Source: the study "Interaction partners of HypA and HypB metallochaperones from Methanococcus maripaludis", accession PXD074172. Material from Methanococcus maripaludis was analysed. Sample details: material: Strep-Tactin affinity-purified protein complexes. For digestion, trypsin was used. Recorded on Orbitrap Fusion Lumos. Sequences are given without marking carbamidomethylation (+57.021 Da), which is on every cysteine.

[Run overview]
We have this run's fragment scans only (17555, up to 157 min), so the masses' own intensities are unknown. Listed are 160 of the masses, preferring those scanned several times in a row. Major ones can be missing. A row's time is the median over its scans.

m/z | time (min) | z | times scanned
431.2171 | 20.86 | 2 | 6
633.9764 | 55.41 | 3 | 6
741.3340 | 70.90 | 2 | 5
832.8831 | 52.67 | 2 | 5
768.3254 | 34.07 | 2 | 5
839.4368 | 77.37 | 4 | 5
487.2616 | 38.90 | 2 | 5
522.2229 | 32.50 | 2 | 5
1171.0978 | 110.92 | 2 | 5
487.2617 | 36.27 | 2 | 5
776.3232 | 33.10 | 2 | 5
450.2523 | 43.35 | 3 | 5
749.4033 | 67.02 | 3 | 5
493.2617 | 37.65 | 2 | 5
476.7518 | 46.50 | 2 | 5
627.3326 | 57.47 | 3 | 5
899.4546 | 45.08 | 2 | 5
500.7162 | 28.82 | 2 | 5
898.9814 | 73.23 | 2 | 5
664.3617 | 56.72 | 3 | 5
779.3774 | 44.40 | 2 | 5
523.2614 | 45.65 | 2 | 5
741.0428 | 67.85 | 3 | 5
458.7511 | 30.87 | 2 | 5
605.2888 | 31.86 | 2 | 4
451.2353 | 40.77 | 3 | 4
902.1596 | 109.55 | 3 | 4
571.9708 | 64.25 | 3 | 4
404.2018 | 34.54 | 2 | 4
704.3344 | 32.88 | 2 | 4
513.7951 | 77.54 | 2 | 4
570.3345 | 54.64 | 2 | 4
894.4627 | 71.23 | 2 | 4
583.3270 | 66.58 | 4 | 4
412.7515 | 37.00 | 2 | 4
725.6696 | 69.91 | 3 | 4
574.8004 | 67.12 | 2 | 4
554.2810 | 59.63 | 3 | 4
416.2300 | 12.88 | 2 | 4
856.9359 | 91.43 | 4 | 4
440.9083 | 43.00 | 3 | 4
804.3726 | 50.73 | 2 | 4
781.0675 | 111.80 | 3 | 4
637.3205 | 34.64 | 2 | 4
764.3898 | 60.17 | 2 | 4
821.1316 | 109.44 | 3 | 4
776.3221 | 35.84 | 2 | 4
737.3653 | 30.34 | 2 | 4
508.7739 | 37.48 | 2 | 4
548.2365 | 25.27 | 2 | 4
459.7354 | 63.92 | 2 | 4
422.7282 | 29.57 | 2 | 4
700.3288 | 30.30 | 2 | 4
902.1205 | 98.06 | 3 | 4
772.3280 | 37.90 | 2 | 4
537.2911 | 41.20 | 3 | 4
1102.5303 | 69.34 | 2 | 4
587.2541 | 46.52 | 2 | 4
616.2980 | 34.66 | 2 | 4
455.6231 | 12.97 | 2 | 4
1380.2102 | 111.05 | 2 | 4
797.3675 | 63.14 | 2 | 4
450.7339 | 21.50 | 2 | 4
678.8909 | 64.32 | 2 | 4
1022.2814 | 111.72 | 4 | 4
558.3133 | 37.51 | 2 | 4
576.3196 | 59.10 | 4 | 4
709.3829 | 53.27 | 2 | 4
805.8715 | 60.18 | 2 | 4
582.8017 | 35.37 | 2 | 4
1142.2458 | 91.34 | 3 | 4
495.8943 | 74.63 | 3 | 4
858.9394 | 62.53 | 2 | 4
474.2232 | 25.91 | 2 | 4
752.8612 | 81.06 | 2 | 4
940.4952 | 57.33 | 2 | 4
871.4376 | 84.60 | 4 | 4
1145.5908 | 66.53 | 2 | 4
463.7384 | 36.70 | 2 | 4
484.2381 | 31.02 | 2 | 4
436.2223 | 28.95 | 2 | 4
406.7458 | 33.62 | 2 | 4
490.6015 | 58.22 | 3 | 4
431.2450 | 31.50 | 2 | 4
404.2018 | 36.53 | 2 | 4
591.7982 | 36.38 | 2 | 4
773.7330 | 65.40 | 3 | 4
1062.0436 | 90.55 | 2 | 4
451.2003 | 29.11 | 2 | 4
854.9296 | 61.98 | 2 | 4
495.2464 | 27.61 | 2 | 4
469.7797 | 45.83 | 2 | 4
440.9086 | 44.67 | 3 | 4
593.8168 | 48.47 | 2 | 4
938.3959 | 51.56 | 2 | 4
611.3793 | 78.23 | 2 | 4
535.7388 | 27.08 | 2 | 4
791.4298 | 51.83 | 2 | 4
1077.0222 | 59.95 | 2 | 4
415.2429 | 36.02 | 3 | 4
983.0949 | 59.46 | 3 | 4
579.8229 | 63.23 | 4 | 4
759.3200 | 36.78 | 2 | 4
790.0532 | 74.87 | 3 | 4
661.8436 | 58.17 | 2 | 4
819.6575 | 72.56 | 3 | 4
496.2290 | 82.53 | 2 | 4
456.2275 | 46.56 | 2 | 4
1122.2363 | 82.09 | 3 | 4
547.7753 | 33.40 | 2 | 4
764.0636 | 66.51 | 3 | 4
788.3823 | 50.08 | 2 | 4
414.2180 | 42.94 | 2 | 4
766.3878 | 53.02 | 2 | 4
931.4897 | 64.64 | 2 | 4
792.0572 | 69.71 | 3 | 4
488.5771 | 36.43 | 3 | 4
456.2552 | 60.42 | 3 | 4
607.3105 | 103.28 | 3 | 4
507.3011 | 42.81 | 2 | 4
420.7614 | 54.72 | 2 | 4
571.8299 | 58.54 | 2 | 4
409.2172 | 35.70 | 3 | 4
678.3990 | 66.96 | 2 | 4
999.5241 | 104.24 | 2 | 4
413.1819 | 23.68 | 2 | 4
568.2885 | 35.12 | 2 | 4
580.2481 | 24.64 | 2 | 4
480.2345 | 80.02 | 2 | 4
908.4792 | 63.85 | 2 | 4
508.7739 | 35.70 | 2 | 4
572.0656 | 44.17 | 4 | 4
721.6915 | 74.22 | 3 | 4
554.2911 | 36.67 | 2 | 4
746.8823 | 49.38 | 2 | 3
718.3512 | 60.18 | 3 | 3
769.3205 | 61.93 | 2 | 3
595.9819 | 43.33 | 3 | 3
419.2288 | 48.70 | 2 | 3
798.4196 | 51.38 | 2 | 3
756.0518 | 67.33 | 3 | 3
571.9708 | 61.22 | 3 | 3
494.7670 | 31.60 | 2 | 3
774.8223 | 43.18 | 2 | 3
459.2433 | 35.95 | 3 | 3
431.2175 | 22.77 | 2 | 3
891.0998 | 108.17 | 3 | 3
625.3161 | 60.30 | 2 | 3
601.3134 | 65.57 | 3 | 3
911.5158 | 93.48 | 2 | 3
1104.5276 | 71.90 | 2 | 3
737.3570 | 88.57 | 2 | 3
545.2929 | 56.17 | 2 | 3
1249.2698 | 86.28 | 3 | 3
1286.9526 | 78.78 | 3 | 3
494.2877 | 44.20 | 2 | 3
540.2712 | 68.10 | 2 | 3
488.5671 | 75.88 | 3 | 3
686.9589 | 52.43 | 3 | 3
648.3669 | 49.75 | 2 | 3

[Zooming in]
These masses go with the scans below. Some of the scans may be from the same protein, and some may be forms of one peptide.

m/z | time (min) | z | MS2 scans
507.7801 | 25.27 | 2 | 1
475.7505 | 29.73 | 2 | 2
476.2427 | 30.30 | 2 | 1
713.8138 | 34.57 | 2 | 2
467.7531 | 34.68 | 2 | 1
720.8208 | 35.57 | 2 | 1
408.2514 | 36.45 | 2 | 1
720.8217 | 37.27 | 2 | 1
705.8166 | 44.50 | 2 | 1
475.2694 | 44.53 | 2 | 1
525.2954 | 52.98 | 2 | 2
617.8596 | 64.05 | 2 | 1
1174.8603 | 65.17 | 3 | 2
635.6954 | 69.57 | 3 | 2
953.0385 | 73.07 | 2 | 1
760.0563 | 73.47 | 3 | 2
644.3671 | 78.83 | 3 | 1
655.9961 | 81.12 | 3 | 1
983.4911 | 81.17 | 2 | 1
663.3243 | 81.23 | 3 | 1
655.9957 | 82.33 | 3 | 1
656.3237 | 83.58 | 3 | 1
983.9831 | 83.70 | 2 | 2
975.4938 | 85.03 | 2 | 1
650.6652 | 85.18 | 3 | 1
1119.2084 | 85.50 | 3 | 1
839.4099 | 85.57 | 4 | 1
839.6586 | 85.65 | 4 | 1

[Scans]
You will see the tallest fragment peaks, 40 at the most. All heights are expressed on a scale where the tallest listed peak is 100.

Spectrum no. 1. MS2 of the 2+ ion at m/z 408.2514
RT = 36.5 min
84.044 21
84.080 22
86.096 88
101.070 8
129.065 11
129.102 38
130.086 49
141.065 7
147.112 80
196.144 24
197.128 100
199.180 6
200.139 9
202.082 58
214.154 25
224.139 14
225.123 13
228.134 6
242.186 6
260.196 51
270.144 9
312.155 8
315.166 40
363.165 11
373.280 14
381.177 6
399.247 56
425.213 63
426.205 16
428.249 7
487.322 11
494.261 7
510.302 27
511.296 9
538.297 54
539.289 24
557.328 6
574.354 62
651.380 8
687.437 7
Fragment assignments: 147.112 [y1+], 260.196 [y2+], 373.280 [y3+], 487.322 [y4+], 574.354 [y5+], 687.437 [y6+], 129.102 [y1-H2O+], 130.086 [y1-NH3+], 242.186 [y2-H2O+], 557.328 [y5-NH3+], 224.139 [b2-H2O+], 225.123 [b2-NH3+], 312.155 [b3-NH3+], 425.213 [b4-H2O+], 538.297 [b5-H2O+], 651.380 [b6-H2O+], 101.070 [a1+], 214.154 [a2+], 399.247 [precursor-H2O++], 200.139 [internal-NI-CO], 202.082 [internal-SN], 228.134 [internal-NI], 315.166 [internal-LSN], 428.249 [internal-LSNI], 84.044 [Q-NH3 immonium], 84.080 [K-NH3 immonium], 86.096 [L/I immonium]
Interpretation: QLSNIIK (prob. 0.99)
Protein: Archaeal Lon protease (HNP85_000895, A0A8T4GZQ2)

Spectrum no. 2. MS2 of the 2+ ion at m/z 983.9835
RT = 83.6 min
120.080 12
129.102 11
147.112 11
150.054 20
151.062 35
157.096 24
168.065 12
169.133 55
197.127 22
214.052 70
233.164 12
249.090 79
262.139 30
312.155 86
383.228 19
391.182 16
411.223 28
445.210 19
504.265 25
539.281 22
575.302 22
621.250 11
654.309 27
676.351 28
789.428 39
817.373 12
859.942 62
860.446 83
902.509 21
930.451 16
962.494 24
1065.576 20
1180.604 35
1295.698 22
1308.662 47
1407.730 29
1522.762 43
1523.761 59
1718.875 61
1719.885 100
Fragment assignments: 147.112 [y1+], 262.139 [y2+], 391.182 [y3+], 504.265 [y4+], 575.302 [y5+], 676.351 [y6+], 789.428 [y7+], 902.509 [y8+], 1065.576 [y9+], 1180.604 [y10+], 1308.662 [y11+], 1407.730 [y12+], 1522.762 [y13+], 1718.875 [y15+], 859.942 [y15++], 249.090 [b2+], 445.210 [b4+], 129.102 [y1-H2O+], 169.133 [internal-PV-CO], 197.127 [internal-PV], 312.155 [internal-PVD], 411.223 [internal-PVDV], 539.281 [internal-PVDVQ], 654.309 [internal-PVDVQD], 860.446 [y15++ M+1], 1523.761 [y13+ M+1], 1719.885 [y15+ M+1]
Interpretation: TM[+15.9949]PVDVQDYILTALQ[+0.9840]DK (prob. 0.99)
Protein: Archaeal Lon protease (HNP85_000895, A0A8T4GZQ2)

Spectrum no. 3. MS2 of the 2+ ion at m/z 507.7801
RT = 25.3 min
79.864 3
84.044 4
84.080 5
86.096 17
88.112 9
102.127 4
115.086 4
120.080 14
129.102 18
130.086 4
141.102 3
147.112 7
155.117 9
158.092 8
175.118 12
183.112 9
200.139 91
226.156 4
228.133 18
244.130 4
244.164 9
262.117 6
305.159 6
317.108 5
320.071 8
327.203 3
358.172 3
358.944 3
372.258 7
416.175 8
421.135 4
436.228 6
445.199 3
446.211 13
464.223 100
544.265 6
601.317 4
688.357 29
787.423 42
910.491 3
Fragment assignments: 147.112 [y1+], 244.164 [y2+], 372.258 [y3+], 688.357 [y6+], 787.423 [y7+], 228.133 [b2+], 327.203 [b3+], 129.102 [y1-H2O+], 130.086 [y1-NH3+], 226.156 [y2-H2O+], 200.139 [a2+], 244.130 [internal-DK], 317.108 [internal-SND], 358.172 [internal-NDK], 416.175 [internal-VSND], 445.199 [internal-SNDK], 84.080 [K-NH3 immonium], 86.096 [L/I immonium]
Interpretation: NIVSNDKPK (prob. 0.99)
Protein: Archaeal Lon protease (HNP85_000895, A0A8T4GZQ2)

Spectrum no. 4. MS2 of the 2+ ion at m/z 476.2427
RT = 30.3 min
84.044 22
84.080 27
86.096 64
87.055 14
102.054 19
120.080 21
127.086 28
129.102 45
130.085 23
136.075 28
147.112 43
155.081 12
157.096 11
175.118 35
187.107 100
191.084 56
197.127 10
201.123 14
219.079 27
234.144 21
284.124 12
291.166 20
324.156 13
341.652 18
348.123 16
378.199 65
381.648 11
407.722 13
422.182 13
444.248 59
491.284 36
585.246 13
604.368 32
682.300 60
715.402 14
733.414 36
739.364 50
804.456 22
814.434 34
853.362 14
Fragment assignments: 147.112 [y1+], 234.144 [y2+], 291.166 [y3+], 378.199 [y4+], 491.284 [y5+], 604.368 [y6+], 733.414 [y7+], 804.456 [y8+], 219.079 [b2+], 348.123 [b3+], 129.102 [y1-H2O+], 130.085 [y1-NH3+], 715.402 [y7-H2O+], 155.081 [b2-CH4SO+], 284.124 [b3-CH4SO+], 191.084 [a2+], 444.248 [precursor-CH4SO++], 201.123 [internal-LS], 84.080 [K-NH3 immonium], 86.096 [L/I immonium]
Interpretation: M[+15.9949]AQ[+0.9840]LLSGSK (prob. 0.99)
Protein: Archaeal Lon protease (HNP85_000895, A0A8T4GZQ2)

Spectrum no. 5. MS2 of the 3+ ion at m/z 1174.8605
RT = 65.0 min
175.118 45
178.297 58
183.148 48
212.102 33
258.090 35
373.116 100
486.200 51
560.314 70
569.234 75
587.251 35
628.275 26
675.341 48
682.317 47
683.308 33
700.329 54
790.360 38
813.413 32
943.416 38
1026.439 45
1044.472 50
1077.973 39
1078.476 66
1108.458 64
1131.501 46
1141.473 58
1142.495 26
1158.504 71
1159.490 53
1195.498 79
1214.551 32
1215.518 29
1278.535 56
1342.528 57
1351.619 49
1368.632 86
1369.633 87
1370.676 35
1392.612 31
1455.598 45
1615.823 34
Fragment assignments: 175.118 [y1+], 560.314 [y5+], 675.341 [y6+], 790.360 [y7+], 1108.458 [y10+], 1195.498 [y11+], 1342.528 [y12+], 1455.598 [y13+], 1077.973 [y19++], 212.102 [b2+], 628.275 [b7+], 943.416 [b10+], 1044.472 [b11+], 1158.504 [b12+], 1368.632 [b14+], 1131.501 [y11-CH4SO+], 1278.535 [y12-CH4SO+], 1026.439 [b11-H2O+], 1141.473 [b12-NH3+], 1351.619 [b14-NH3+], 258.090 [internal-PC], 373.116 [internal-PCD], 486.200 [internal-IPCD], 587.251 [internal-PCDLT], 700.329 [internal-PCDLTL], 1078.476 [y19++ M+1], 1369.633 [b14+ M+1]
Interpretation: NPNSSGASVETNPIPCDLTLIM[+15.9949]SGNM[+15.9949]DDASNLR (prob. 0.90)
Protein: Archaeal Lon protease (HNP85_000895, A0A8T4GZQ2)

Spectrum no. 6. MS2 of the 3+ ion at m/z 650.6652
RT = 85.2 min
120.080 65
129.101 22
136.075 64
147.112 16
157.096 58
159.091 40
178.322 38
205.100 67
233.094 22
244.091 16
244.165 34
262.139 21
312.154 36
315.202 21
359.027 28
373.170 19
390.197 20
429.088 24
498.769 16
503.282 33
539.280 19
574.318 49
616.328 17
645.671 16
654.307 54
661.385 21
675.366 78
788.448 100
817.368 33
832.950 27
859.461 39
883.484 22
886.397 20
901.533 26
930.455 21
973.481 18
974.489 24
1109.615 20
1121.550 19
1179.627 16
Fragment assignments: 147.112 [y1+], 262.139 [y2+], 390.197 [y3+], 503.282 [y4+], 574.318 [y5+], 675.366 [y6+], 788.448 [y7+], 901.533 [y8+], 1179.627 [y10+], 233.094 [b2+], 886.397 [b8+], 129.101 [y1-H2O+], 373.170 [y3-NH3+], 205.100 [a2+], 244.091 [internal-QD], 312.154 [internal-PVD], 539.280 [internal-PVDVQ], 654.307 [internal-PVDVQD], 136.075 [Y immonium]
Interpretation: TMPVDVQDYILTALQDK (prob. 0.99)
Protein: Archaeal Lon protease (HNP85_000895, A0A8T4GZQ2)

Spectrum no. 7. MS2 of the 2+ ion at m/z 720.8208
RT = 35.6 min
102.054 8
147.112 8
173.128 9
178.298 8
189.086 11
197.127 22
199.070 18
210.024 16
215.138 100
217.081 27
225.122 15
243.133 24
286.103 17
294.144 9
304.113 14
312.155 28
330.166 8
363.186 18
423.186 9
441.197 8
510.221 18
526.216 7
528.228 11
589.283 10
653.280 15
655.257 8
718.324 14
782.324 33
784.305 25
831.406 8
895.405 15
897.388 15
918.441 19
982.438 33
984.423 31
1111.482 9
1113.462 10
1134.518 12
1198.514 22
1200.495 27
Fragment assignments: 147.112 [y1+], 363.186 [y3+], 510.221 [y4+], 653.280 [y5+], 782.324 [y6+], 895.405 [y7+], 982.438 [y8+], 1111.482 [y9+], 1198.514 [y10+], 243.133 [b2+], 330.166 [b3+], 589.283 [y5-CH4SO+], 718.324 [y6-CH4SO+], 831.406 [y7-CH4SO+], 918.441 [y8-CH4SO+], 1134.518 [y10-CH4SO+], 225.122 [b2-H2O+], 312.155 [b3-H2O+], 441.197 [b4-H2O+], 528.228 [b5-H2O+], 102.054 [a1+], 215.138 [a2+], 189.086 [internal-SE-CO], 199.070 [internal-SE-H2O], 217.081 [internal-SE], 286.103 [internal-SES-H2O], 304.113 [internal-SES]
Interpretation: ELSESIEE[+14.0157]M[+15.9949]SEK (prob. 0.85)
Protein: Archaeal Lon protease (HNP85_000895, A0A8T4GZQ2)

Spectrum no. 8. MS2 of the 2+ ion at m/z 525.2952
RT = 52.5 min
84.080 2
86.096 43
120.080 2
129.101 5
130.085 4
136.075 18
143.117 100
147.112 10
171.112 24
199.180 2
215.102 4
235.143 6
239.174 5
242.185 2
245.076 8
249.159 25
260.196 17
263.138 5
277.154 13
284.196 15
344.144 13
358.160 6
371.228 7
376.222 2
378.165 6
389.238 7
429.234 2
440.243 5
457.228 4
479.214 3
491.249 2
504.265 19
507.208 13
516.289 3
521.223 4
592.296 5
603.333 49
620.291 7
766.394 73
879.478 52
Fragment assignments: 147.112 [y1+], 260.196 [y2+], 389.238 [y3+], 504.265 [y4+], 603.333 [y5+], 766.394 [y6+], 879.478 [y7+], 440.243 [y7++], 171.112 [b2+], 284.196 [b3+], 129.101 [y1-H2O+], 130.085 [y1-NH3+], 242.185 [y2-H2O+], 371.228 [y3-H2O+], 143.117 [a2+], 516.289 [precursor-H2O++], 215.102 [internal-VD], 235.143 [internal-YV-CO], 245.076 [internal-DE], 249.159 [internal-LY-CO], 263.138 [internal-YV], 277.154 [internal-LY], 344.144 [internal-VDE], 358.160 [internal-DEI], 376.222 [internal-LYV], 378.165 [internal-YVD], 457.228 [internal-VDEI], 491.249 [internal-LYVD], 507.208 [internal-YVDE], 84.080 [K-NH3 immonium], 86.096 [L/I immonium], 136.075 [Y immonium]
Interpretation: GILYVDEIK (prob. 0.99)
Protein: Archaeal Lon protease (HNP85_000895, A0A8T4GZQ2)

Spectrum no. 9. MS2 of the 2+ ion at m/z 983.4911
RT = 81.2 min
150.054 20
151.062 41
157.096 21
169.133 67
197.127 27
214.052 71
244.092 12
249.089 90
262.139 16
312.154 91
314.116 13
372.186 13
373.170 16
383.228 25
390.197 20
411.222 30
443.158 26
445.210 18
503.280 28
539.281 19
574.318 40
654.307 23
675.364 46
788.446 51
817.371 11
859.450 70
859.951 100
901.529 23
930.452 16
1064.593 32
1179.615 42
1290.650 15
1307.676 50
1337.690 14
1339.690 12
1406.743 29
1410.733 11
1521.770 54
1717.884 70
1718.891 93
Compared with scan 2, this peptide measures about 0.98 Da lighter. The peaks in common include scan 2's b2+, b4+ and y2+. Moved by the same mass: scan 2's y3+ to 390.197, y4+ to 503.280, y5+ to 574.318, y6+ to 675.364, y7+ to 788.446.
Fragment assignments: 262.139 [y2+], 390.197 [y3+], 503.280 [y4+], 574.318 [y5+], 675.364 [y6+], 788.446 [y7+], 901.529 [y8+], 1064.593 [y9+], 1179.615 [y10+], 1307.676 [y11+], 1406.743 [y12+], 1521.770 [y13+], 1717.884 [y15+], 859.450 [y15++], 249.089 [b2+], 445.210 [b4+], 372.186 [y3-H2O+], 373.170 [y3-NH3+], 1290.650 [y11-NH3+], 169.133 [internal-PV-CO], 197.127 [internal-PV], 244.092 [internal-QD], 312.154 [internal-PVD], 411.222 [internal-PVDV], 539.281 [internal-PVDVQ], 654.307 [internal-PVDVQD], 859.951 [y15++ M+1], 1718.891 [y15+ M+1]
Interpretation: TM[+15.9949]PVDVQDYILTALQDK (prob. 0.99)
Protein: Archaeal Lon protease (HNP85_000895, A0A8T4GZQ2)

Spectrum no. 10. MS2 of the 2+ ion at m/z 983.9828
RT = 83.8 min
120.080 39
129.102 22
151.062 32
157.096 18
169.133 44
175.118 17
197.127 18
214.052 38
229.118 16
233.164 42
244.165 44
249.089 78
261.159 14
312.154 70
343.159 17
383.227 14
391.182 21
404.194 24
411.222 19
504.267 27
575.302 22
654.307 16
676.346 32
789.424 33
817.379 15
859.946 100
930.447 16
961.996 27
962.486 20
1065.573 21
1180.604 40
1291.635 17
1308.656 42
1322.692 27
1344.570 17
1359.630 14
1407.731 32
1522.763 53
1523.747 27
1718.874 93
Same precursor as scan 2 and at about the same time. Recurring here: scan 2's y7+, y9+, y10+, y11+, y12+, y13+, y15+ and y15++.
Fragment assignments: 391.182 [y3+], 504.267 [y4+], 575.302 [y5+], 676.346 [y6+], 789.424 [y7+], 1065.573 [y9+], 1180.604 [y10+], 1308.656 [y11+], 1407.731 [y12+], 1522.763 [y13+], 1718.874 [y15+], 859.946 [y15++], 249.089 [b2+], 1291.635 [b11+], 129.102 [y1-H2O+], 169.133 [internal-PV-CO], 197.127 [internal-PV], 312.154 [internal-PVD], 343.159 [internal-DVQ], 411.222 [internal-PVDV], 654.307 [internal-PVDVQD]
Interpretation: TM[+15.9949]PVDVQDYILTALQ[+0.9840]DK (prob. 0.95)
Protein: Archaeal Lon protease (HNP85_000895, A0A8T4GZQ2)

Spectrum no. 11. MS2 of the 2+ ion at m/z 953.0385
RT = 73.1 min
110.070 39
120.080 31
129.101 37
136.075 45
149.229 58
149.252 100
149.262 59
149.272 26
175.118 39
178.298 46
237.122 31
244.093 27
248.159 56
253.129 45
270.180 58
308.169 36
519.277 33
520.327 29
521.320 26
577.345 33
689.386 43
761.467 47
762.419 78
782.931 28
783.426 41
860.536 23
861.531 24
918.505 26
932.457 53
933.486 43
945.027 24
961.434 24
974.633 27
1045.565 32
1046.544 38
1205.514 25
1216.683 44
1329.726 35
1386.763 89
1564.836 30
Fragment assignments: 248.159 [y2+], 519.277 [y5+], 689.386 [y7+], 932.457 [y10+], 1045.565 [y11+], 270.180 [b3+], 520.327 [b5+], 577.345 [b6+], 761.467 [b8+], 860.536 [b9+], 1216.683 [b13+], 129.101 [y1-H2O+], 244.093 [internal-GAD], 308.169 [internal-IHG], 110.070 [H immonium]
Interpretation: IGVIHGLAVLGADGLGDVTK (prob. 0.90)
Protein: Archaeal Lon protease (HNP85_000895, A0A8T4GZQ2)

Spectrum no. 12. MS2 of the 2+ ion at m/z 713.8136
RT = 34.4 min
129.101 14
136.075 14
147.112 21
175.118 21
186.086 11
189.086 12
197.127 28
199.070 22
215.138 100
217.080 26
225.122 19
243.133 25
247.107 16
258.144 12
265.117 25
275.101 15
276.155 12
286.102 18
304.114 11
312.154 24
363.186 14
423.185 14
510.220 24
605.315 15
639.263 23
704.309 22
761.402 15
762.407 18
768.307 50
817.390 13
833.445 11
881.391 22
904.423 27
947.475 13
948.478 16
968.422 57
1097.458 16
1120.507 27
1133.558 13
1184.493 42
Compared with scan 7, this peptide measures about 14.01 Da lighter. Recurring here: scan 7's b2+, y1+, y3+ and y4+. Shifted by that mass: scan 7's y5+ to 639.263, y6+ to 768.307, y7+ to 881.391, y8+ to 968.422, y9+ to 1097.458.
Fragment assignments: 147.112 [y1+], 276.155 [y2+], 363.186 [y3+], 510.220 [y4+], 639.263 [y5+], 768.307 [y6+], 881.391 [y7+], 968.422 [y8+], 1097.458 [y9+], 1184.493 [y10+], 243.133 [b2+], 129.101 [y1-H2O+], 258.144 [y2-H2O+], 704.309 [y6-CH4SO+], 817.390 [y7-CH4SO+], 904.423 [y8-CH4SO+], 225.122 [b2-H2O+], 312.154 [b3-H2O+], 215.138 [a2+], 189.086 [internal-SE-CO], 199.070 [internal-SE-H2O], 217.080 [internal-SE], 286.102 [internal-SES-H2O], 304.114 [internal-SES]
Interpretation: ELSESIEEM[+15.9949]SEK (prob. 0.99)
Protein: Archaeal Lon protease (HNP85_000895, A0A8T4GZQ2)

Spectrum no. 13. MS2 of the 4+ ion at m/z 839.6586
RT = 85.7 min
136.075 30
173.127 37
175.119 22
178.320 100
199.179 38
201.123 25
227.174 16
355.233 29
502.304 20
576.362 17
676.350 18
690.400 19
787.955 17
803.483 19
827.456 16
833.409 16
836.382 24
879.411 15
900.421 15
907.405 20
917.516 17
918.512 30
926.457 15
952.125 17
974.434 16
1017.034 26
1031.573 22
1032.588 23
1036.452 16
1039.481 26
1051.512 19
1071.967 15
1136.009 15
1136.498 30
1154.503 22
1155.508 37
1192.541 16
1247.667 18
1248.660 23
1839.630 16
Fragment assignments: 175.119 [y1+], 676.350 [y5+], 836.382 [y6+], 907.405 [y7+], 1036.452 [y8+], 900.421 [y14++], 1136.009 [y18++], 1192.541 [y19++], 227.174 [b2+], 355.233 [b3+], 502.304 [b4+], 199.179 [a2+], 136.075 [Y immonium]
Interpretation: LLQFIVQELENNNLRPM[+15.9949]SYEACCEIVR as its M+1 isotope (prob. 0.80)
Protein: Archaeal Lon protease (HNP85_000895, A0A8T4GZQ2), if the peptide is right

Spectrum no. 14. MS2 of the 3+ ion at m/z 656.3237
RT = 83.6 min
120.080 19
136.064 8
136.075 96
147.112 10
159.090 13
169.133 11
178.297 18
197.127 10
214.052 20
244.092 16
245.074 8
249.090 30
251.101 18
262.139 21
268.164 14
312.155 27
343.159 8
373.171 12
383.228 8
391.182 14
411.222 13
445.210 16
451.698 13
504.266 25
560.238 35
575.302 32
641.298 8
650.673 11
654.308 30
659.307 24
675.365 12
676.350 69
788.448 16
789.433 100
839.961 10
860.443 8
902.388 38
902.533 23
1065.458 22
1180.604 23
Same neutral mass as scan 10, in a different charge state and at about the same time. The peaks in common include scan 10's b2+, y3+, y4+, y5+, y6+, y7+ and y10+.
Fragment assignments: 147.112 [y1+], 262.139 [y2+], 391.182 [y3+], 504.266 [y4+], 575.302 [y5+], 676.350 [y6+], 789.433 [y7+], 1180.604 [y10+], 249.090 [b2+], 445.210 [b4+], 560.238 [b5+], 659.307 [b6+], 902.388 [b8+], 1065.458 [b9+], 373.171 [y3-H2O+], 641.298 [b6-H2O+], 169.133 [internal-PV-CO], 197.127 [internal-PV], 244.092 [internal-QD], 245.074 [internal-Q[+0.9840]D], 312.155 [internal-PVD], 343.159 [internal-DVQ], 411.222 [internal-PVDV], 654.308 [internal-PVDVQD], 136.075 [Y immonium]
Interpretation: TM[+15.9949]PVDVQDYILTALQ[+0.9840]DK (prob. 0.99)
Protein: Archaeal Lon protease (HNP85_000895, A0A8T4GZQ2)

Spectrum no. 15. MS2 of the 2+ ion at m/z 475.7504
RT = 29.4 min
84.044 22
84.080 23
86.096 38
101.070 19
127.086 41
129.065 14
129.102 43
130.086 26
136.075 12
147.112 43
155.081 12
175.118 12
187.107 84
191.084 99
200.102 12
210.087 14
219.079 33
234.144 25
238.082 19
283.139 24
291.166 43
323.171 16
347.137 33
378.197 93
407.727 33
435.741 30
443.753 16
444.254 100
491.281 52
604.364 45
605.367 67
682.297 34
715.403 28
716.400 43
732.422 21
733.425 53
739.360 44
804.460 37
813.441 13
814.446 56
Relative to scan 4, this peptide measures about 0.98 Da lighter. The peaks in common include scan 4's b2+, y1+, y2+, y3+, y4+, y5+ and y6+. Shifted by that mass: that scan's b3+ to 347.137, y7+ to 732.422.
Fragment assignments: 147.112 [y1+], 234.144 [y2+], 291.166 [y3+], 378.197 [y4+], 491.281 [y5+], 604.364 [y6+], 732.422 [y7+], 219.079 [b2+], 347.137 [b3+], 129.102 [y1-H2O+], 130.086 [y1-NH3+], 715.403 [y7-NH3+], 155.081 [b2-CH4SO+], 283.139 [b3-CH4SO+], 191.084 [a2+], 443.753 [precursor-CH4SO++], 84.044 [Q-NH3 immonium], 84.080 [K-NH3 immonium], 86.096 [L/I immonium], 101.070 [Q immonium]
Interpretation: M[+15.9949]AQLLSGSK (prob. 0.99)
Protein: Archaeal Lon protease (HNP85_000895, A0A8T4GZQ2)

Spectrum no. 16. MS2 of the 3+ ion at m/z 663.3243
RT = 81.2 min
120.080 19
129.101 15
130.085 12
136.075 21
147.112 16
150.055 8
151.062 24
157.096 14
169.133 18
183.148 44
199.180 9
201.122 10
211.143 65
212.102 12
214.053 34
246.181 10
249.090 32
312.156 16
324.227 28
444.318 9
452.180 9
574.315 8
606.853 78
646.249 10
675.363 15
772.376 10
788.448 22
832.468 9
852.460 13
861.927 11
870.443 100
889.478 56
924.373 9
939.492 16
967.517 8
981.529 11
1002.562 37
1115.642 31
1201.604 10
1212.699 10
Against scan 9, this peptide measures about 21.98 Da heavier. Recurring here: that scan's b2+, y5+, y6+ and y7+. Shifted by that mass, divided by the ion's charge: that scan's y10+ to 1201.604, y15++ to 870.443.
Fragment assignments: 147.112 [y1+], 574.315 [y5+], 675.363 [y6+], 788.448 [y7+], 1201.604 [y10+], 772.376 [y13++], 870.443 [y15++], 249.090 [b2+], 924.373 [b8+], 129.101 [y1-H2O+], 130.085 [y1-NH3+], 861.927 [y15-NH3++], 312.156 [internal-PVD], 136.075 [Y immonium]
Interpretation: TM[+15.9949]PVDVQDYILTALQDK + a sodium ion in place of a proton (+21.982 Da) (site open) (prob. 0.90)
Protein: Archaeal Lon protease (HNP85_000895, A0A8T4GZQ2)

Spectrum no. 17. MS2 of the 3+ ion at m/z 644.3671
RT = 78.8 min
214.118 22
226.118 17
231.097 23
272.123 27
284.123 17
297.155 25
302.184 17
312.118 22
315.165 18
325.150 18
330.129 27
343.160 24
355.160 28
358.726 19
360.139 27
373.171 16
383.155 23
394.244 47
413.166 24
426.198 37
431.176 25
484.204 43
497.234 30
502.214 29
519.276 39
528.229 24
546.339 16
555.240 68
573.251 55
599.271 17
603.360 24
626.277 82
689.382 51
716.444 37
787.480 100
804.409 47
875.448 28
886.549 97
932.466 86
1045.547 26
Relative to scan 11, the neutral mass is about 26.02 Da heavier. Shared peaks include that scan's y5+, y7+, y10+ and y11+. Shifted by that mass: that scan's b5+ to 546.339, b6+ to 603.360, b8+ to 787.480, b9+ to 886.549.
Fragment assignments: 519.276 [y5+], 689.382 [y7+], 804.409 [y8+], 875.448 [y9+], 932.466 [y10+], 1045.547 [y11+], 546.339 [b5+], 603.360 [b6+], 302.184 [b6++], 716.444 [b7+], 358.726 [b7++], 787.480 [b8+], 394.244 [b8++], 886.549 [b9+], 272.123 [internal-GDV], 343.160 [internal-DGLG], 373.171 [internal-GDVT]
Interpretation: [+26.0157]-IGVIHGLAVLGADGLGDVTK (prob. 0.75)
Protein: Archaeal Lon protease (HNP85_000895, A0A8T4GZQ2), if the peptide is right

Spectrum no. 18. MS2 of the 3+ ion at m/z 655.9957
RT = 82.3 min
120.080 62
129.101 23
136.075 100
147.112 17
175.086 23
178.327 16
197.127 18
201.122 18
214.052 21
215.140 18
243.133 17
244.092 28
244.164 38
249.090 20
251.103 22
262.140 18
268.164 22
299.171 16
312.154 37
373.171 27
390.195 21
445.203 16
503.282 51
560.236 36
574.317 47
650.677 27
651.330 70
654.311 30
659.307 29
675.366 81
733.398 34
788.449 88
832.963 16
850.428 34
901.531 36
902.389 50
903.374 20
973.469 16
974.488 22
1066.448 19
The same neutral mass as scan 9, in a different charge state. Recurring here: that scan's b2+, y2+, y3+, y4+, y5+, y6+, y7+ and y8+.
Fragment assignments: 147.112 [y1+], 262.140 [y2+], 390.195 [y3+], 503.282 [y4+], 574.317 [y5+], 675.366 [y6+], 788.449 [y7+], 901.531 [y8+], 249.090 [b2+], 560.236 [b5+], 659.307 [b6+], 902.389 [b8+], 129.101 [y1-H2O+], 373.171 [y3-NH3+], 197.127 [internal-PV], 215.140 [internal-LT], 244.092 [internal-QD], 312.154 [internal-PVD], 654.311 [internal-PVDVQD], 136.075 [Y immonium]
Interpretation: TM[+15.9949]PVDVQDYILTALQDK (prob. 0.99)
Protein: Archaeal Lon protease (HNP85_000895, A0A8T4GZQ2)

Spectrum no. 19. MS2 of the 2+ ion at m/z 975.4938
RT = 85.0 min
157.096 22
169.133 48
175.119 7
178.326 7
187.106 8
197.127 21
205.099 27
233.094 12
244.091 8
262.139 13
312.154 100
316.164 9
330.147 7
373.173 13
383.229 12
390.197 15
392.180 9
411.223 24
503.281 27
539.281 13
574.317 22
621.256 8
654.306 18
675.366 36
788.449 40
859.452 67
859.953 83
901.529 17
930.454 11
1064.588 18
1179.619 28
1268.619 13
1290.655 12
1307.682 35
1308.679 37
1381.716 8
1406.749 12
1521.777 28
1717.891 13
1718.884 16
The same neutral mass as scan 6, at another charge and at about the same time. Shared peaks include scan 6's y2+, y3+, y4+, y5+, y6+, y7+, y8+ and y10+.
Fragment assignments: 262.139 [y2+], 390.197 [y3+], 503.281 [y4+], 574.317 [y5+], 675.366 [y6+], 788.449 [y7+], 901.529 [y8+], 1064.588 [y9+], 1179.619 [y10+], 1307.682 [y11+], 1406.749 [y12+], 1521.777 [y13+], 1717.891 [y15+], 859.452 [y15++], 233.094 [b2+], 330.147 [b3+], 373.173 [y3-NH3+], 1290.655 [y11-NH3+], 205.099 [a2+], 169.133 [internal-PV-CO], 197.127 [internal-PV], 244.091 [internal-QD], 312.154 [internal-PVD], 392.180 [internal-DYI], 411.223 [internal-PVDV], 539.281 [internal-PVDVQ], 654.306 [internal-PVDVQD], 859.953 [y15++ M+1], 1308.679 [y11+ M+1], 1718.884 [y15+ M+1]
Interpretation: TMPVDVQDYILTALQDK (prob. 0.99)
Protein: Archaeal Lon protease (HNP85_000895, A0A8T4GZQ2)

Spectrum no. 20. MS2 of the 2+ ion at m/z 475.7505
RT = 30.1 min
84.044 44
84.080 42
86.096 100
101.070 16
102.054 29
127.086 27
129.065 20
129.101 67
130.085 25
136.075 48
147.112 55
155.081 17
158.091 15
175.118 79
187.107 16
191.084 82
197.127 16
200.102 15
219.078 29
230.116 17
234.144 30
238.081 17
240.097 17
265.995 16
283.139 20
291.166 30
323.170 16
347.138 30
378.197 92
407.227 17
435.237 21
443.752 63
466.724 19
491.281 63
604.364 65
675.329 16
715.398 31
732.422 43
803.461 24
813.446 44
The same precursor as scan 15. Shared peaks include that scan's b3+, y1+, y2+, y3+, y4+, y5+, y6+ and y7+.
Fragment assignments: 147.112 [y1+], 234.144 [y2+], 291.166 [y3+], 378.197 [y4+], 491.281 [y5+], 604.364 [y6+], 732.422 [y7+], 803.461 [y8+], 219.078 [b2+], 347.138 [b3+], 129.101 [y1-H2O+], 130.085 [y1-NH3+], 715.398 [y7-NH3+], 155.081 [b2-CH4SO+], 283.139 [b3-CH4SO+], 191.084 [a2+], 443.752 [precursor-CH4SO++], 200.102 [internal-AQ], 84.044 [Q-NH3 immonium], 84.080 [K-NH3 immonium], 86.096 [L/I immonium], 101.070 [Q immonium]
Interpretation: M[+15.9949]AQLLSGSK (prob. 0.99)
Protein: Archaeal Lon protease (HNP85_000895, A0A8T4GZQ2)

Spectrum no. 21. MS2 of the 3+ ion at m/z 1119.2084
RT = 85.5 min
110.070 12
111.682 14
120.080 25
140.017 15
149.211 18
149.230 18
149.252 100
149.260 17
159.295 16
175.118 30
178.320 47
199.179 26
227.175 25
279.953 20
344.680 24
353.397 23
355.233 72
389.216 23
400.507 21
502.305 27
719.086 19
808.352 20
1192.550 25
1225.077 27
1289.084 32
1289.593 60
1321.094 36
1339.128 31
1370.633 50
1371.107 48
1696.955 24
Fragment assignments: 175.118 [y1+], 1192.550 [y19++], 1321.094 [y21++], 1370.633 [y22++], 227.175 [b2+], 355.233 [b3+], 502.305 [b4+], 199.179 [a2+], 389.216 [internal-LQF], 120.080 [F immonium]
Interpretation: LLQFIVQELENNNLRPM[+15.9949]SYEACCEIVR as its M+1 isotope (prob. 0.85)
Protein: Archaeal Lon protease (HNP85_000895, A0A8T4GZQ2)

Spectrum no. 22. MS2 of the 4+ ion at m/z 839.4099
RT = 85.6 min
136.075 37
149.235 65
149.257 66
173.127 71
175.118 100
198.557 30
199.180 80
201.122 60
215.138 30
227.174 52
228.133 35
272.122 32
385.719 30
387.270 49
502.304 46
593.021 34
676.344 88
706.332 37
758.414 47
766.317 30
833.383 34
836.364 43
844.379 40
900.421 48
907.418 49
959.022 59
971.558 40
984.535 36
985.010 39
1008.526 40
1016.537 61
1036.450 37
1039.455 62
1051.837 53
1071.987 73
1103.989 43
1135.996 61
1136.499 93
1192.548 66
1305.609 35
Fragment assignments: 175.118 [y1+], 387.270 [y3+], 676.344 [y5+], 836.364 [y6+], 907.418 [y7+], 1036.450 [y8+], 900.421 [y14++], 1135.996 [y18++], 1192.548 [y19++], 227.174 [b2+], 502.304 [b4+], 971.558 [b8+], 199.180 [a2+], 136.075 [Y immonium], 1136.499 [y18++ M+1]
Interpretation: LLQFIVQELENNNLRPM[+15.9949]SYEACCEIVR (prob. 0.90)
Protein: Archaeal Lon protease (HNP85_000895, A0A8T4GZQ2)

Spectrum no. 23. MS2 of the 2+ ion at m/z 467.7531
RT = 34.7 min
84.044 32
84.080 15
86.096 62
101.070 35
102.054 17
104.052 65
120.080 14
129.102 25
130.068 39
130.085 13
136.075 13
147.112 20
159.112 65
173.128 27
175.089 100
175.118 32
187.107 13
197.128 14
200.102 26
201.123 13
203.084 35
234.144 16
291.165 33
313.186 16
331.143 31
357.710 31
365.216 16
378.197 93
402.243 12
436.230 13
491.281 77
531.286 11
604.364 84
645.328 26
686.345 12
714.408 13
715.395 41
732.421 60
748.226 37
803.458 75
Against scan 15, the neutral mass is about 15.99 Da lighter. Recurring here: that scan's y1+, y2+, y3+, y4+, y5+, y6+ and y7+. Moved by the same mass: that scan's b2+ to 203.084, b3+ to 331.143.
Fragment assignments: 147.112 [y1+], 234.144 [y2+], 291.165 [y3+], 378.197 [y4+], 491.281 [y5+], 604.364 [y6+], 732.421 [y7+], 803.458 [y8+], 203.084 [b2+], 331.143 [b3+], 129.102 [y1-H2O+], 130.085 [y1-NH3+], 714.408 [y7-H2O+], 715.395 [y7-NH3+], 357.710 [y7-H2O++], 175.089 [a2+], 173.128 [internal-LS-CO], 200.102 [internal-AQ], 201.123 [internal-LS], 313.186 [internal-AQL], 84.044 [Q-NH3 immonium], 84.080 [K-NH3 immonium], 86.096 [L/I immonium], 101.070 [Q immonium], 104.052 [M immonium]
Interpretation: MAQLLSGSK (prob. 0.99)
Protein: Archaeal Lon protease (HNP85_000895, A0A8T4GZQ2)

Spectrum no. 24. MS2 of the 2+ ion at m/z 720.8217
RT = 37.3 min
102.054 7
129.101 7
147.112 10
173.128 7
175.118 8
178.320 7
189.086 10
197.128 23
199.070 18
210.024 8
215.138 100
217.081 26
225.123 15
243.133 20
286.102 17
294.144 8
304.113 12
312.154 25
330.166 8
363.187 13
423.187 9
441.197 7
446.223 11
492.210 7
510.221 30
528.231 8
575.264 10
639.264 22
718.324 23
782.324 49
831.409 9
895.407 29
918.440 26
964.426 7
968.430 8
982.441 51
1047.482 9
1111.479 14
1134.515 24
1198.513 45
Same precursor as scan 7, but 2 min later. A modification may sit on another residue here, which would move the fragments between the two sites. The peaks in common include that scan's y1+, y3+, y4+, y6+, y7+, y8+, y9+ and y10+.
Fragment assignments: 147.112 [y1+], 363.187 [y3+], 510.221 [y4+], 639.264 [y5+], 782.324 [y6+], 895.407 [y7+], 982.441 [y8+], 1111.479 [y9+], 1198.513 [y10+], 243.133 [b2+], 330.166 [b3+], 129.101 [y1-H2O+], 446.223 [y4-CH4SO+], 492.210 [y4-H2O+], 575.264 [y5-CH4SO+], 718.324 [y6-CH4SO+], 831.409 [y7-CH4SO+], 918.440 [y8-CH4SO+], 964.426 [y8-H2O+], 1047.482 [y9-CH4SO+], 1134.515 [y10-CH4SO+], 225.123 [b2-H2O+], 312.154 [b3-H2O+], 441.197 [b4-H2O+], 528.231 [b5-H2O+], 102.054 [a1+], 215.138 [a2+], 189.086 [internal-SE-CO], 199.070 [internal-SE-H2O], 217.081 [internal-SE], 286.102 [internal-SES-H2O], 304.113 [internal-SES]
Interpretation: ELSESIE[+14.0157]EM[+15.9949]SEK (prob. 0.90)
Protein: Archaeal Lon protease (HNP85_000895, A0A8T4GZQ2)

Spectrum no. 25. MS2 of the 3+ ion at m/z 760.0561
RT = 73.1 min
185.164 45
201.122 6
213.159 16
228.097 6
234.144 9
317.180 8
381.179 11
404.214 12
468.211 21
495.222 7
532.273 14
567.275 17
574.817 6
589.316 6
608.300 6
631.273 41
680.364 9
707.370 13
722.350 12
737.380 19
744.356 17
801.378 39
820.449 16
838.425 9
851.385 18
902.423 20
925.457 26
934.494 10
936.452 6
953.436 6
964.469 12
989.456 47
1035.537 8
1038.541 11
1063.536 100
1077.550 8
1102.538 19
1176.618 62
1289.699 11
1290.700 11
Fragment assignments: 234.144 [y2+], 381.179 [y3+], 468.211 [y4+], 631.273 [y5+], 744.356 [y6+], 801.378 [y7+], 902.423 [y8+], 989.456 [y9+], 1102.538 [y10+], 213.159 [b2+], 707.370 [b6+], 820.449 [b7+], 934.494 [b8+], 1063.536 [b9+], 532.273 [b9++], 1176.618 [b10+], 1289.699 [b11+], 317.180 [y3-CH4SO+], 404.214 [y4-CH4SO+], 567.275 [y5-CH4SO+], 737.380 [y7-CH4SO+], 838.425 [y8-CH4SO+], 925.457 [y9-CH4SO+], 1038.541 [y10-CH4SO+], 680.364 [b12-NH3++], 185.164 [a2+], 1035.537 [a9+], 201.122 [internal-IS], 1290.700 [b11+ M+1]
Interpretation: VIELDHINEIISTGIYSM[+15.9949]SK (prob. 0.99)
Protein: Archaeal Lon protease (HNP85_000895, A0A8T4GZQ2)

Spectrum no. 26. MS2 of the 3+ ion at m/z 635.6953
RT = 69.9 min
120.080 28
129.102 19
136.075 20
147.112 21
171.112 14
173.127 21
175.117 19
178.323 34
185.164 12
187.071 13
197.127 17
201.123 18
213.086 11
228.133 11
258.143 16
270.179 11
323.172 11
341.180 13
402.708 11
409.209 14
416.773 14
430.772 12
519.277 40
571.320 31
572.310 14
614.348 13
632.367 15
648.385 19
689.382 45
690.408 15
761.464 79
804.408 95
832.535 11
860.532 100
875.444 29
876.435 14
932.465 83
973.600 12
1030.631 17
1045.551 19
The same neutral mass as scan 11, in a different charge state, but 3 min earlier. Recurring here: that scan's b3+, b8+, b9+, y5+, y7+, y10+ and y11+.
Fragment assignments: 147.112 [y1+], 519.277 [y5+], 689.382 [y7+], 804.408 [y8+], 402.708 [y8++], 875.444 [y9+], 932.465 [y10+], 1045.551 [y11+], 171.112 [b2+], 270.179 [b3+], 761.464 [b8+], 860.532 [b9+], 430.772 [b9++], 1030.631 [b11+], 129.102 [y1-H2O+], 614.348 [y6-H2O+], 832.535 [a9+], 173.127 [internal-VT-CO], 187.071 [internal-AD], 201.123 [internal-VT], 228.133 [internal-GLG]
Interpretation: IGVIHGLAVLGADGLGDVTK (prob. 0.99)
Protein: Archaeal Lon protease (HNP85_000895, A0A8T4GZQ2)

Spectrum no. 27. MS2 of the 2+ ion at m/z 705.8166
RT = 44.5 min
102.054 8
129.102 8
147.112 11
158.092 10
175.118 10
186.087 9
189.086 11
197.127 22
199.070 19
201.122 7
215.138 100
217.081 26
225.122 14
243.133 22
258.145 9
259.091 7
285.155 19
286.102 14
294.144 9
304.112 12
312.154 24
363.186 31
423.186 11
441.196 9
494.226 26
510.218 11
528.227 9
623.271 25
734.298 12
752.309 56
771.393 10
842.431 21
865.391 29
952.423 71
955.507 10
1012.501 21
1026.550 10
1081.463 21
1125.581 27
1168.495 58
Relative to scan 12, this peptide measures about 15.99 Da lighter. Recurring here: scan 12's b2+, y1+ and y3+. Shifted by that mass: that scan's y4+ to 494.226, y5+ to 623.271, y6+ to 752.309, y7+ to 865.391, y8+ to 952.423.
Fragment assignments: 147.112 [y1+], 363.186 [y3+], 494.226 [y4+], 623.271 [y5+], 752.309 [y6+], 865.391 [y7+], 952.423 [y8+], 1081.463 [y9+], 1168.495 [y10+], 243.133 [b2+], 129.102 [y1-H2O+], 258.145 [y2-H2O+], 734.298 [y6-H2O+], 225.122 [b2-H2O+], 312.154 [b3-H2O+], 441.196 [b4-H2O+], 528.227 [b5-H2O+], 102.054 [a1+], 215.138 [a2+], 189.086 [internal-SE-CO], 199.070 [internal-SE-H2O], 201.122 [internal-LS], 217.081 [internal-SE], 259.091 [internal-EE], 286.102 [internal-SES-H2O], 304.112 [internal-SES]
Interpretation: ELSESIEEMSEK (prob. 0.99)
Protein: Archaeal Lon protease (HNP85_000895, A0A8T4GZQ2)

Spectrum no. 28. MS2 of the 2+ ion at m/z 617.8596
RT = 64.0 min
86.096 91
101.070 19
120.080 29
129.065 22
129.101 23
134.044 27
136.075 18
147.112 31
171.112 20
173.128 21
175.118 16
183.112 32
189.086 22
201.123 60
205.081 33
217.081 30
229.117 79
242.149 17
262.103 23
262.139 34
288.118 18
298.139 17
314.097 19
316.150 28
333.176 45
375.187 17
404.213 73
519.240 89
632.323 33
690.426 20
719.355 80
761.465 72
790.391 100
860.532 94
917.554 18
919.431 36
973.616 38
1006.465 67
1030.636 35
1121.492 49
Compared with scan 11, this peptide measures about 670.36 Da lighter. Recurring here: that scan's b8+ and b9+. Moved by the same mass: that scan's y10+ to 262.103 (y3+ here).
Fragment assignments: 134.044 [y1+], 205.081 [y2+], 262.103 [y3+], 375.187 [y4+], 171.112 [b2+], 690.426 [b7+], 761.465 [b8+], 860.532 [b9+], 973.616 [b10+], 1030.636 [b11+], 242.149 [internal-GLA], 86.096 [L/I immonium]
Interpretation: IGVIHGLAVLGAD (prob. 0.99)
Protein: Archaeal Lon protease (HNP85_000895, A0A8T4GZQ2)

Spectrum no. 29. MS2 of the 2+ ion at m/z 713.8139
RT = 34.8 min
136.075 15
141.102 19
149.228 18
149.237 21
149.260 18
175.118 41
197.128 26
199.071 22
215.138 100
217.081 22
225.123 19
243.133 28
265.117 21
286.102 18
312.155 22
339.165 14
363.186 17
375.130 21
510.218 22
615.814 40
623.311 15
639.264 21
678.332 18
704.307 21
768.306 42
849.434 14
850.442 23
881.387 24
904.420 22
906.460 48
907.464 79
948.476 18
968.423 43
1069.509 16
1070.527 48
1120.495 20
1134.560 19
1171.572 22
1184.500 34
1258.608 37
Same precursor as scan 12 and at about the same time. Recurring here: that scan's b2+, y3+, y4+, y5+, y6+, y7+, y8+ and y10+.
Fragment assignments: 363.186 [y3+], 510.218 [y4+], 639.264 [y5+], 768.306 [y6+], 881.387 [y7+], 968.423 [y8+], 1184.500 [y10+], 243.133 [b2+], 704.307 [y6-CH4SO+], 904.420 [y8-CH4SO+], 1120.495 [y10-CH4SO+], 225.123 [b2-H2O+], 312.155 [b3-H2O+], 215.138 [a2+]
Interpretation: ELSESIEEM[+15.9949]SEK (prob. 0.99)
Protein: Archaeal Lon protease (HNP85_000895, A0A8T4GZQ2)

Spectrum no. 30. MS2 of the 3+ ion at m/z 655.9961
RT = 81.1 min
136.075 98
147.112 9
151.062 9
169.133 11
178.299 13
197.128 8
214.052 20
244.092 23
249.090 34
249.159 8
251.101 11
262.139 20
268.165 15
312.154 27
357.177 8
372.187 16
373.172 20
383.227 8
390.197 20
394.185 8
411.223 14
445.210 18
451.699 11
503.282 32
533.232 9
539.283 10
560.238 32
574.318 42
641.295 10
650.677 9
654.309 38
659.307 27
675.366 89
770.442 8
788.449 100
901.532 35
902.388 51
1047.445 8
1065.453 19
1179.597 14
The same neutral mass as scan 9, at another charge and at about the same time. The peaks in common include scan 9's b4+, y2+, y3+, y4+, y5+, y6+, y7+ and y8+.
Fragment assignments: 147.112 [y1+], 262.139 [y2+], 390.197 [y3+], 503.282 [y4+], 574.318 [y5+], 675.366 [y6+], 788.449 [y7+], 901.532 [y8+], 249.090 [b2+], 445.210 [b4+], 560.238 [b5+], 659.307 [b6+], 902.388 [b8+], 1065.453 [b9+], 372.187 [y3-H2O+], 373.172 [y3-NH3+], 770.442 [y7-H2O+], 641.295 [b6-H2O+], 1047.445 [b9-H2O+], 169.133 [internal-PV-CO], 197.128 [internal-PV], 244.092 [internal-QD], 312.154 [internal-PVD], 357.177 [internal-LQD], 411.223 [internal-PVDV], 539.283 [internal-PVDVQ], 654.309 [internal-PVDVQD], 136.075 [Y immonium]
Interpretation: TM[+15.9949]PVDVQDYILTALQDK (prob. 0.99)
Protein: Archaeal Lon protease (HNP85_000895, A0A8T4GZQ2)

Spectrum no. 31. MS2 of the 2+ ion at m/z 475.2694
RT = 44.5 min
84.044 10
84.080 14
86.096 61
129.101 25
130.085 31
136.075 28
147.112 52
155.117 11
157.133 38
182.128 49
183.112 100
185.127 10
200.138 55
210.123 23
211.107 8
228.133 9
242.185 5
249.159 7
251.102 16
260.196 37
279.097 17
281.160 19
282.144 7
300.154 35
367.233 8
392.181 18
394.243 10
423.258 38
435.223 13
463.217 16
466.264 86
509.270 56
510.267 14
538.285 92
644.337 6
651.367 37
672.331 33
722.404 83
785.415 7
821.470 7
Fragment assignments: 147.112 [y1+], 260.196 [y2+], 423.258 [y3+], 538.285 [y4+], 651.367 [y5+], 722.404 [y6+], 821.470 [y7+], 228.133 [b2+], 129.101 [y1-H2O+], 130.085 [y1-NH3+], 242.185 [y2-H2O+], 210.123 [b2-H2O+], 211.107 [b2-NH3+], 281.160 [b3-H2O+], 282.144 [b3-NH3+], 394.243 [b4-H2O+], 509.270 [b5-H2O+], 672.331 [b6-H2O+], 785.415 [b7-H2O+], 200.138 [a2+], 466.264 [precursor-H2O++], 157.133 [internal-AI-CO], 185.127 [internal-AI], 251.102 [internal-DY-CO], 279.097 [internal-DY], 300.154 [internal-AID], 392.181 [internal-IDY], 463.217 [internal-AIDY], 84.044 [Q-NH3 immonium], 84.080 [K-NH3 immonium], 86.096 [L/I immonium], 136.075 [Y immonium]
Interpretation: QVAIDYLK (prob. 0.99)
Protein: Archaeal Lon protease (HNP85_000895, A0A8T4GZQ2)

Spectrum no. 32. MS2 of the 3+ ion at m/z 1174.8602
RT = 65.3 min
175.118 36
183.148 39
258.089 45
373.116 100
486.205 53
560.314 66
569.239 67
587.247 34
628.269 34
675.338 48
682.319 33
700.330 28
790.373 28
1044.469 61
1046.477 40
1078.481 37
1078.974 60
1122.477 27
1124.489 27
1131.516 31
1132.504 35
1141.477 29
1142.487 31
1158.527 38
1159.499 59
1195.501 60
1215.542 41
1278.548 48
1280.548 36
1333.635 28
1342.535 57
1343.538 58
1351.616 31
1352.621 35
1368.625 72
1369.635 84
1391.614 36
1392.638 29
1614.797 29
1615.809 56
Same precursor as scan 5 and at about the same time. Shared peaks include that scan's b11+, b14+, y1+, y5+, y6+, y7+, y11+ and y12+.
Fragment assignments: 175.118 [y1+], 560.314 [y5+], 675.338 [y6+], 790.373 [y7+], 1195.501 [y11+], 1342.535 [y12+], 628.269 [b7+], 1044.469 [b11+], 1368.625 [b14+], 1391.614 [y13-CH4SO+], 1141.477 [b12-NH3+], 1351.616 [b14-NH3+], 373.116 [internal-PCD], 486.205 [internal-IPCD], 587.247 [internal-PCDLT], 700.330 [internal-PCDLTL], 1142.487 [b12-NH3+ M+1], 1343.538 [y12+ M+1], 1352.621 [b14-NH3+ M+1], 1369.635 [b14+ M+1]
Interpretation: NPNSSGASVETNPIPCDLTLIM[+15.9949]SGNM[+15.9949]DDASNLR (prob. 0.90)
Protein: Archaeal Lon protease (HNP85_000895, A0A8T4GZQ2)

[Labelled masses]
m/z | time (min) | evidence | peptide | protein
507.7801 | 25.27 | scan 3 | NIVSNDKPK | Archaeal Lon protease (A0A8T4GZQ2)
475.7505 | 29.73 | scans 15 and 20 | M[+15.9949]AQLLSGSK | Archaeal Lon protease (A0A8T4GZQ2)
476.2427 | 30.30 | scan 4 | M[+15.9949]AQ[+0.9840]LLSGSK | Archaeal Lon protease (A0A8T4GZQ2)
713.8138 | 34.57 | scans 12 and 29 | ELSESIEEM[+15.9949]SEK | Archaeal Lon protease (A0A8T4GZQ2)
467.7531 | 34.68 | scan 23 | MAQLLSGSK | Archaeal Lon protease (A0A8T4GZQ2)
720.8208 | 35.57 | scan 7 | ELSESIEE[+14.0157]M[+15.9949]SEK | Archaeal Lon protease (A0A8T4GZQ2)
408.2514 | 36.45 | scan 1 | QLSNIIK | Archaeal Lon protease (A0A8T4GZQ2)
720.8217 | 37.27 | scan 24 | ELSESIE[+14.0157]EM[+15.9949]SEK | Archaeal Lon protease (A0A8T4GZQ2)
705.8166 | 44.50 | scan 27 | ELSESIEEMSEK | Archaeal Lon protease (A0A8T4GZQ2)
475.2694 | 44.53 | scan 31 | QVAIDYLK | Archaeal Lon protease (A0A8T4GZQ2)
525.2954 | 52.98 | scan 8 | GILYVDEIK | Archaeal Lon protease (A0A8T4GZQ2)
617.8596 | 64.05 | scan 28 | IGVIHGLAVLGAD | Archaeal Lon protease (A0A8T4GZQ2)
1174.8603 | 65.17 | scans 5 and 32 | NPNSSGASVETNPIPCDLTLIM[+15.9949]SGNM[+15.9949]DDASNLR | Archaeal Lon protease (A0A8T4GZQ2)
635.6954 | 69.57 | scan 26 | IGVIHGLAVLGADGLGDVTK | Archaeal Lon protease (A0A8T4GZQ2)
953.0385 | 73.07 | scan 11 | IGVIHGLAVLGADGLGDVTK | Archaeal Lon protease (A0A8T4GZQ2)
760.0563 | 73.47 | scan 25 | VIELDHINEIISTGIYSM[+15.9949]SK | Archaeal Lon protease (A0A8T4GZQ2)
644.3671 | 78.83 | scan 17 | [+26.0157]-IGVIHGLAVLGADGLGDVTK (uncertain) | Archaeal Lon protease (A0A8T4GZQ2), if the peptide is right
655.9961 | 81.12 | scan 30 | TM[+15.9949]PVDVQDYILTALQDK | Archaeal Lon protease (A0A8T4GZQ2)
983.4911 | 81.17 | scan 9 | TM[+15.9949]PVDVQDYILTALQDK | Archaeal Lon protease (A0A8T4GZQ2)
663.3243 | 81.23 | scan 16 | TM[+15.9949]PVDVQDYILTALQDK with a sodium ion in place of a proton (+21.982 Da) (unlocalised) | Archaeal Lon protease (A0A8T4GZQ2)
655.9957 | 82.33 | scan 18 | TM[+15.9949]PVDVQDYILTALQDK | Archaeal Lon protease (A0A8T4GZQ2)
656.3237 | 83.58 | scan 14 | TM[+15.9949]PVDVQDYILTALQ[+0.9840]DK | Archaeal Lon protease (A0A8T4GZQ2)
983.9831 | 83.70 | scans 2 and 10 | TM[+15.9949]PVDVQDYILTALQ[+0.9840]DK | Archaeal Lon protease (A0A8T4GZQ2)
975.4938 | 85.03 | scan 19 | TMPVDVQDYILTALQDK | Archaeal Lon protease (A0A8T4GZQ2)
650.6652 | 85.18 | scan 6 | TMPVDVQDYILTALQDK | Archaeal Lon protease (A0A8T4GZQ2)
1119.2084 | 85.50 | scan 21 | LLQFIVQELENNNLRPM[+15.9949]SYEACCEIVR as its M+1 isotope | Archaeal Lon protease (A0A8T4GZQ2)
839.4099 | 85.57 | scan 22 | LLQFIVQELENNNLRPM[+15.9949]SYEACCEIVR | Archaeal Lon protease (A0A8T4GZQ2)
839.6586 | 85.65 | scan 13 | LLQFIVQELENNNLRPM[+15.9949]SYEACCEIVR as its M+1 isotope (uncertain) | Archaeal Lon protease (A0A8T4GZQ2), if the peptide is right

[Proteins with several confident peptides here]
- Scans 1, 2, 3, 4, 5, 6, 7, 8, 9, 10, 11, 12, 14, 15, 16, 18, 19, 20, 21, 22, 23, 24, 25, 26, 27, 28, 29, 30, 31 and 32: 12 peptides of Archaeal Lon protease (HNP85_000895, A0A8T4GZQ2). These scans cover residues 240-265, 273-305, 332-367, 376-382, 392-403, 459-486 and 493-521 of its 692 residues. Scans 13 and 17 may belong here too.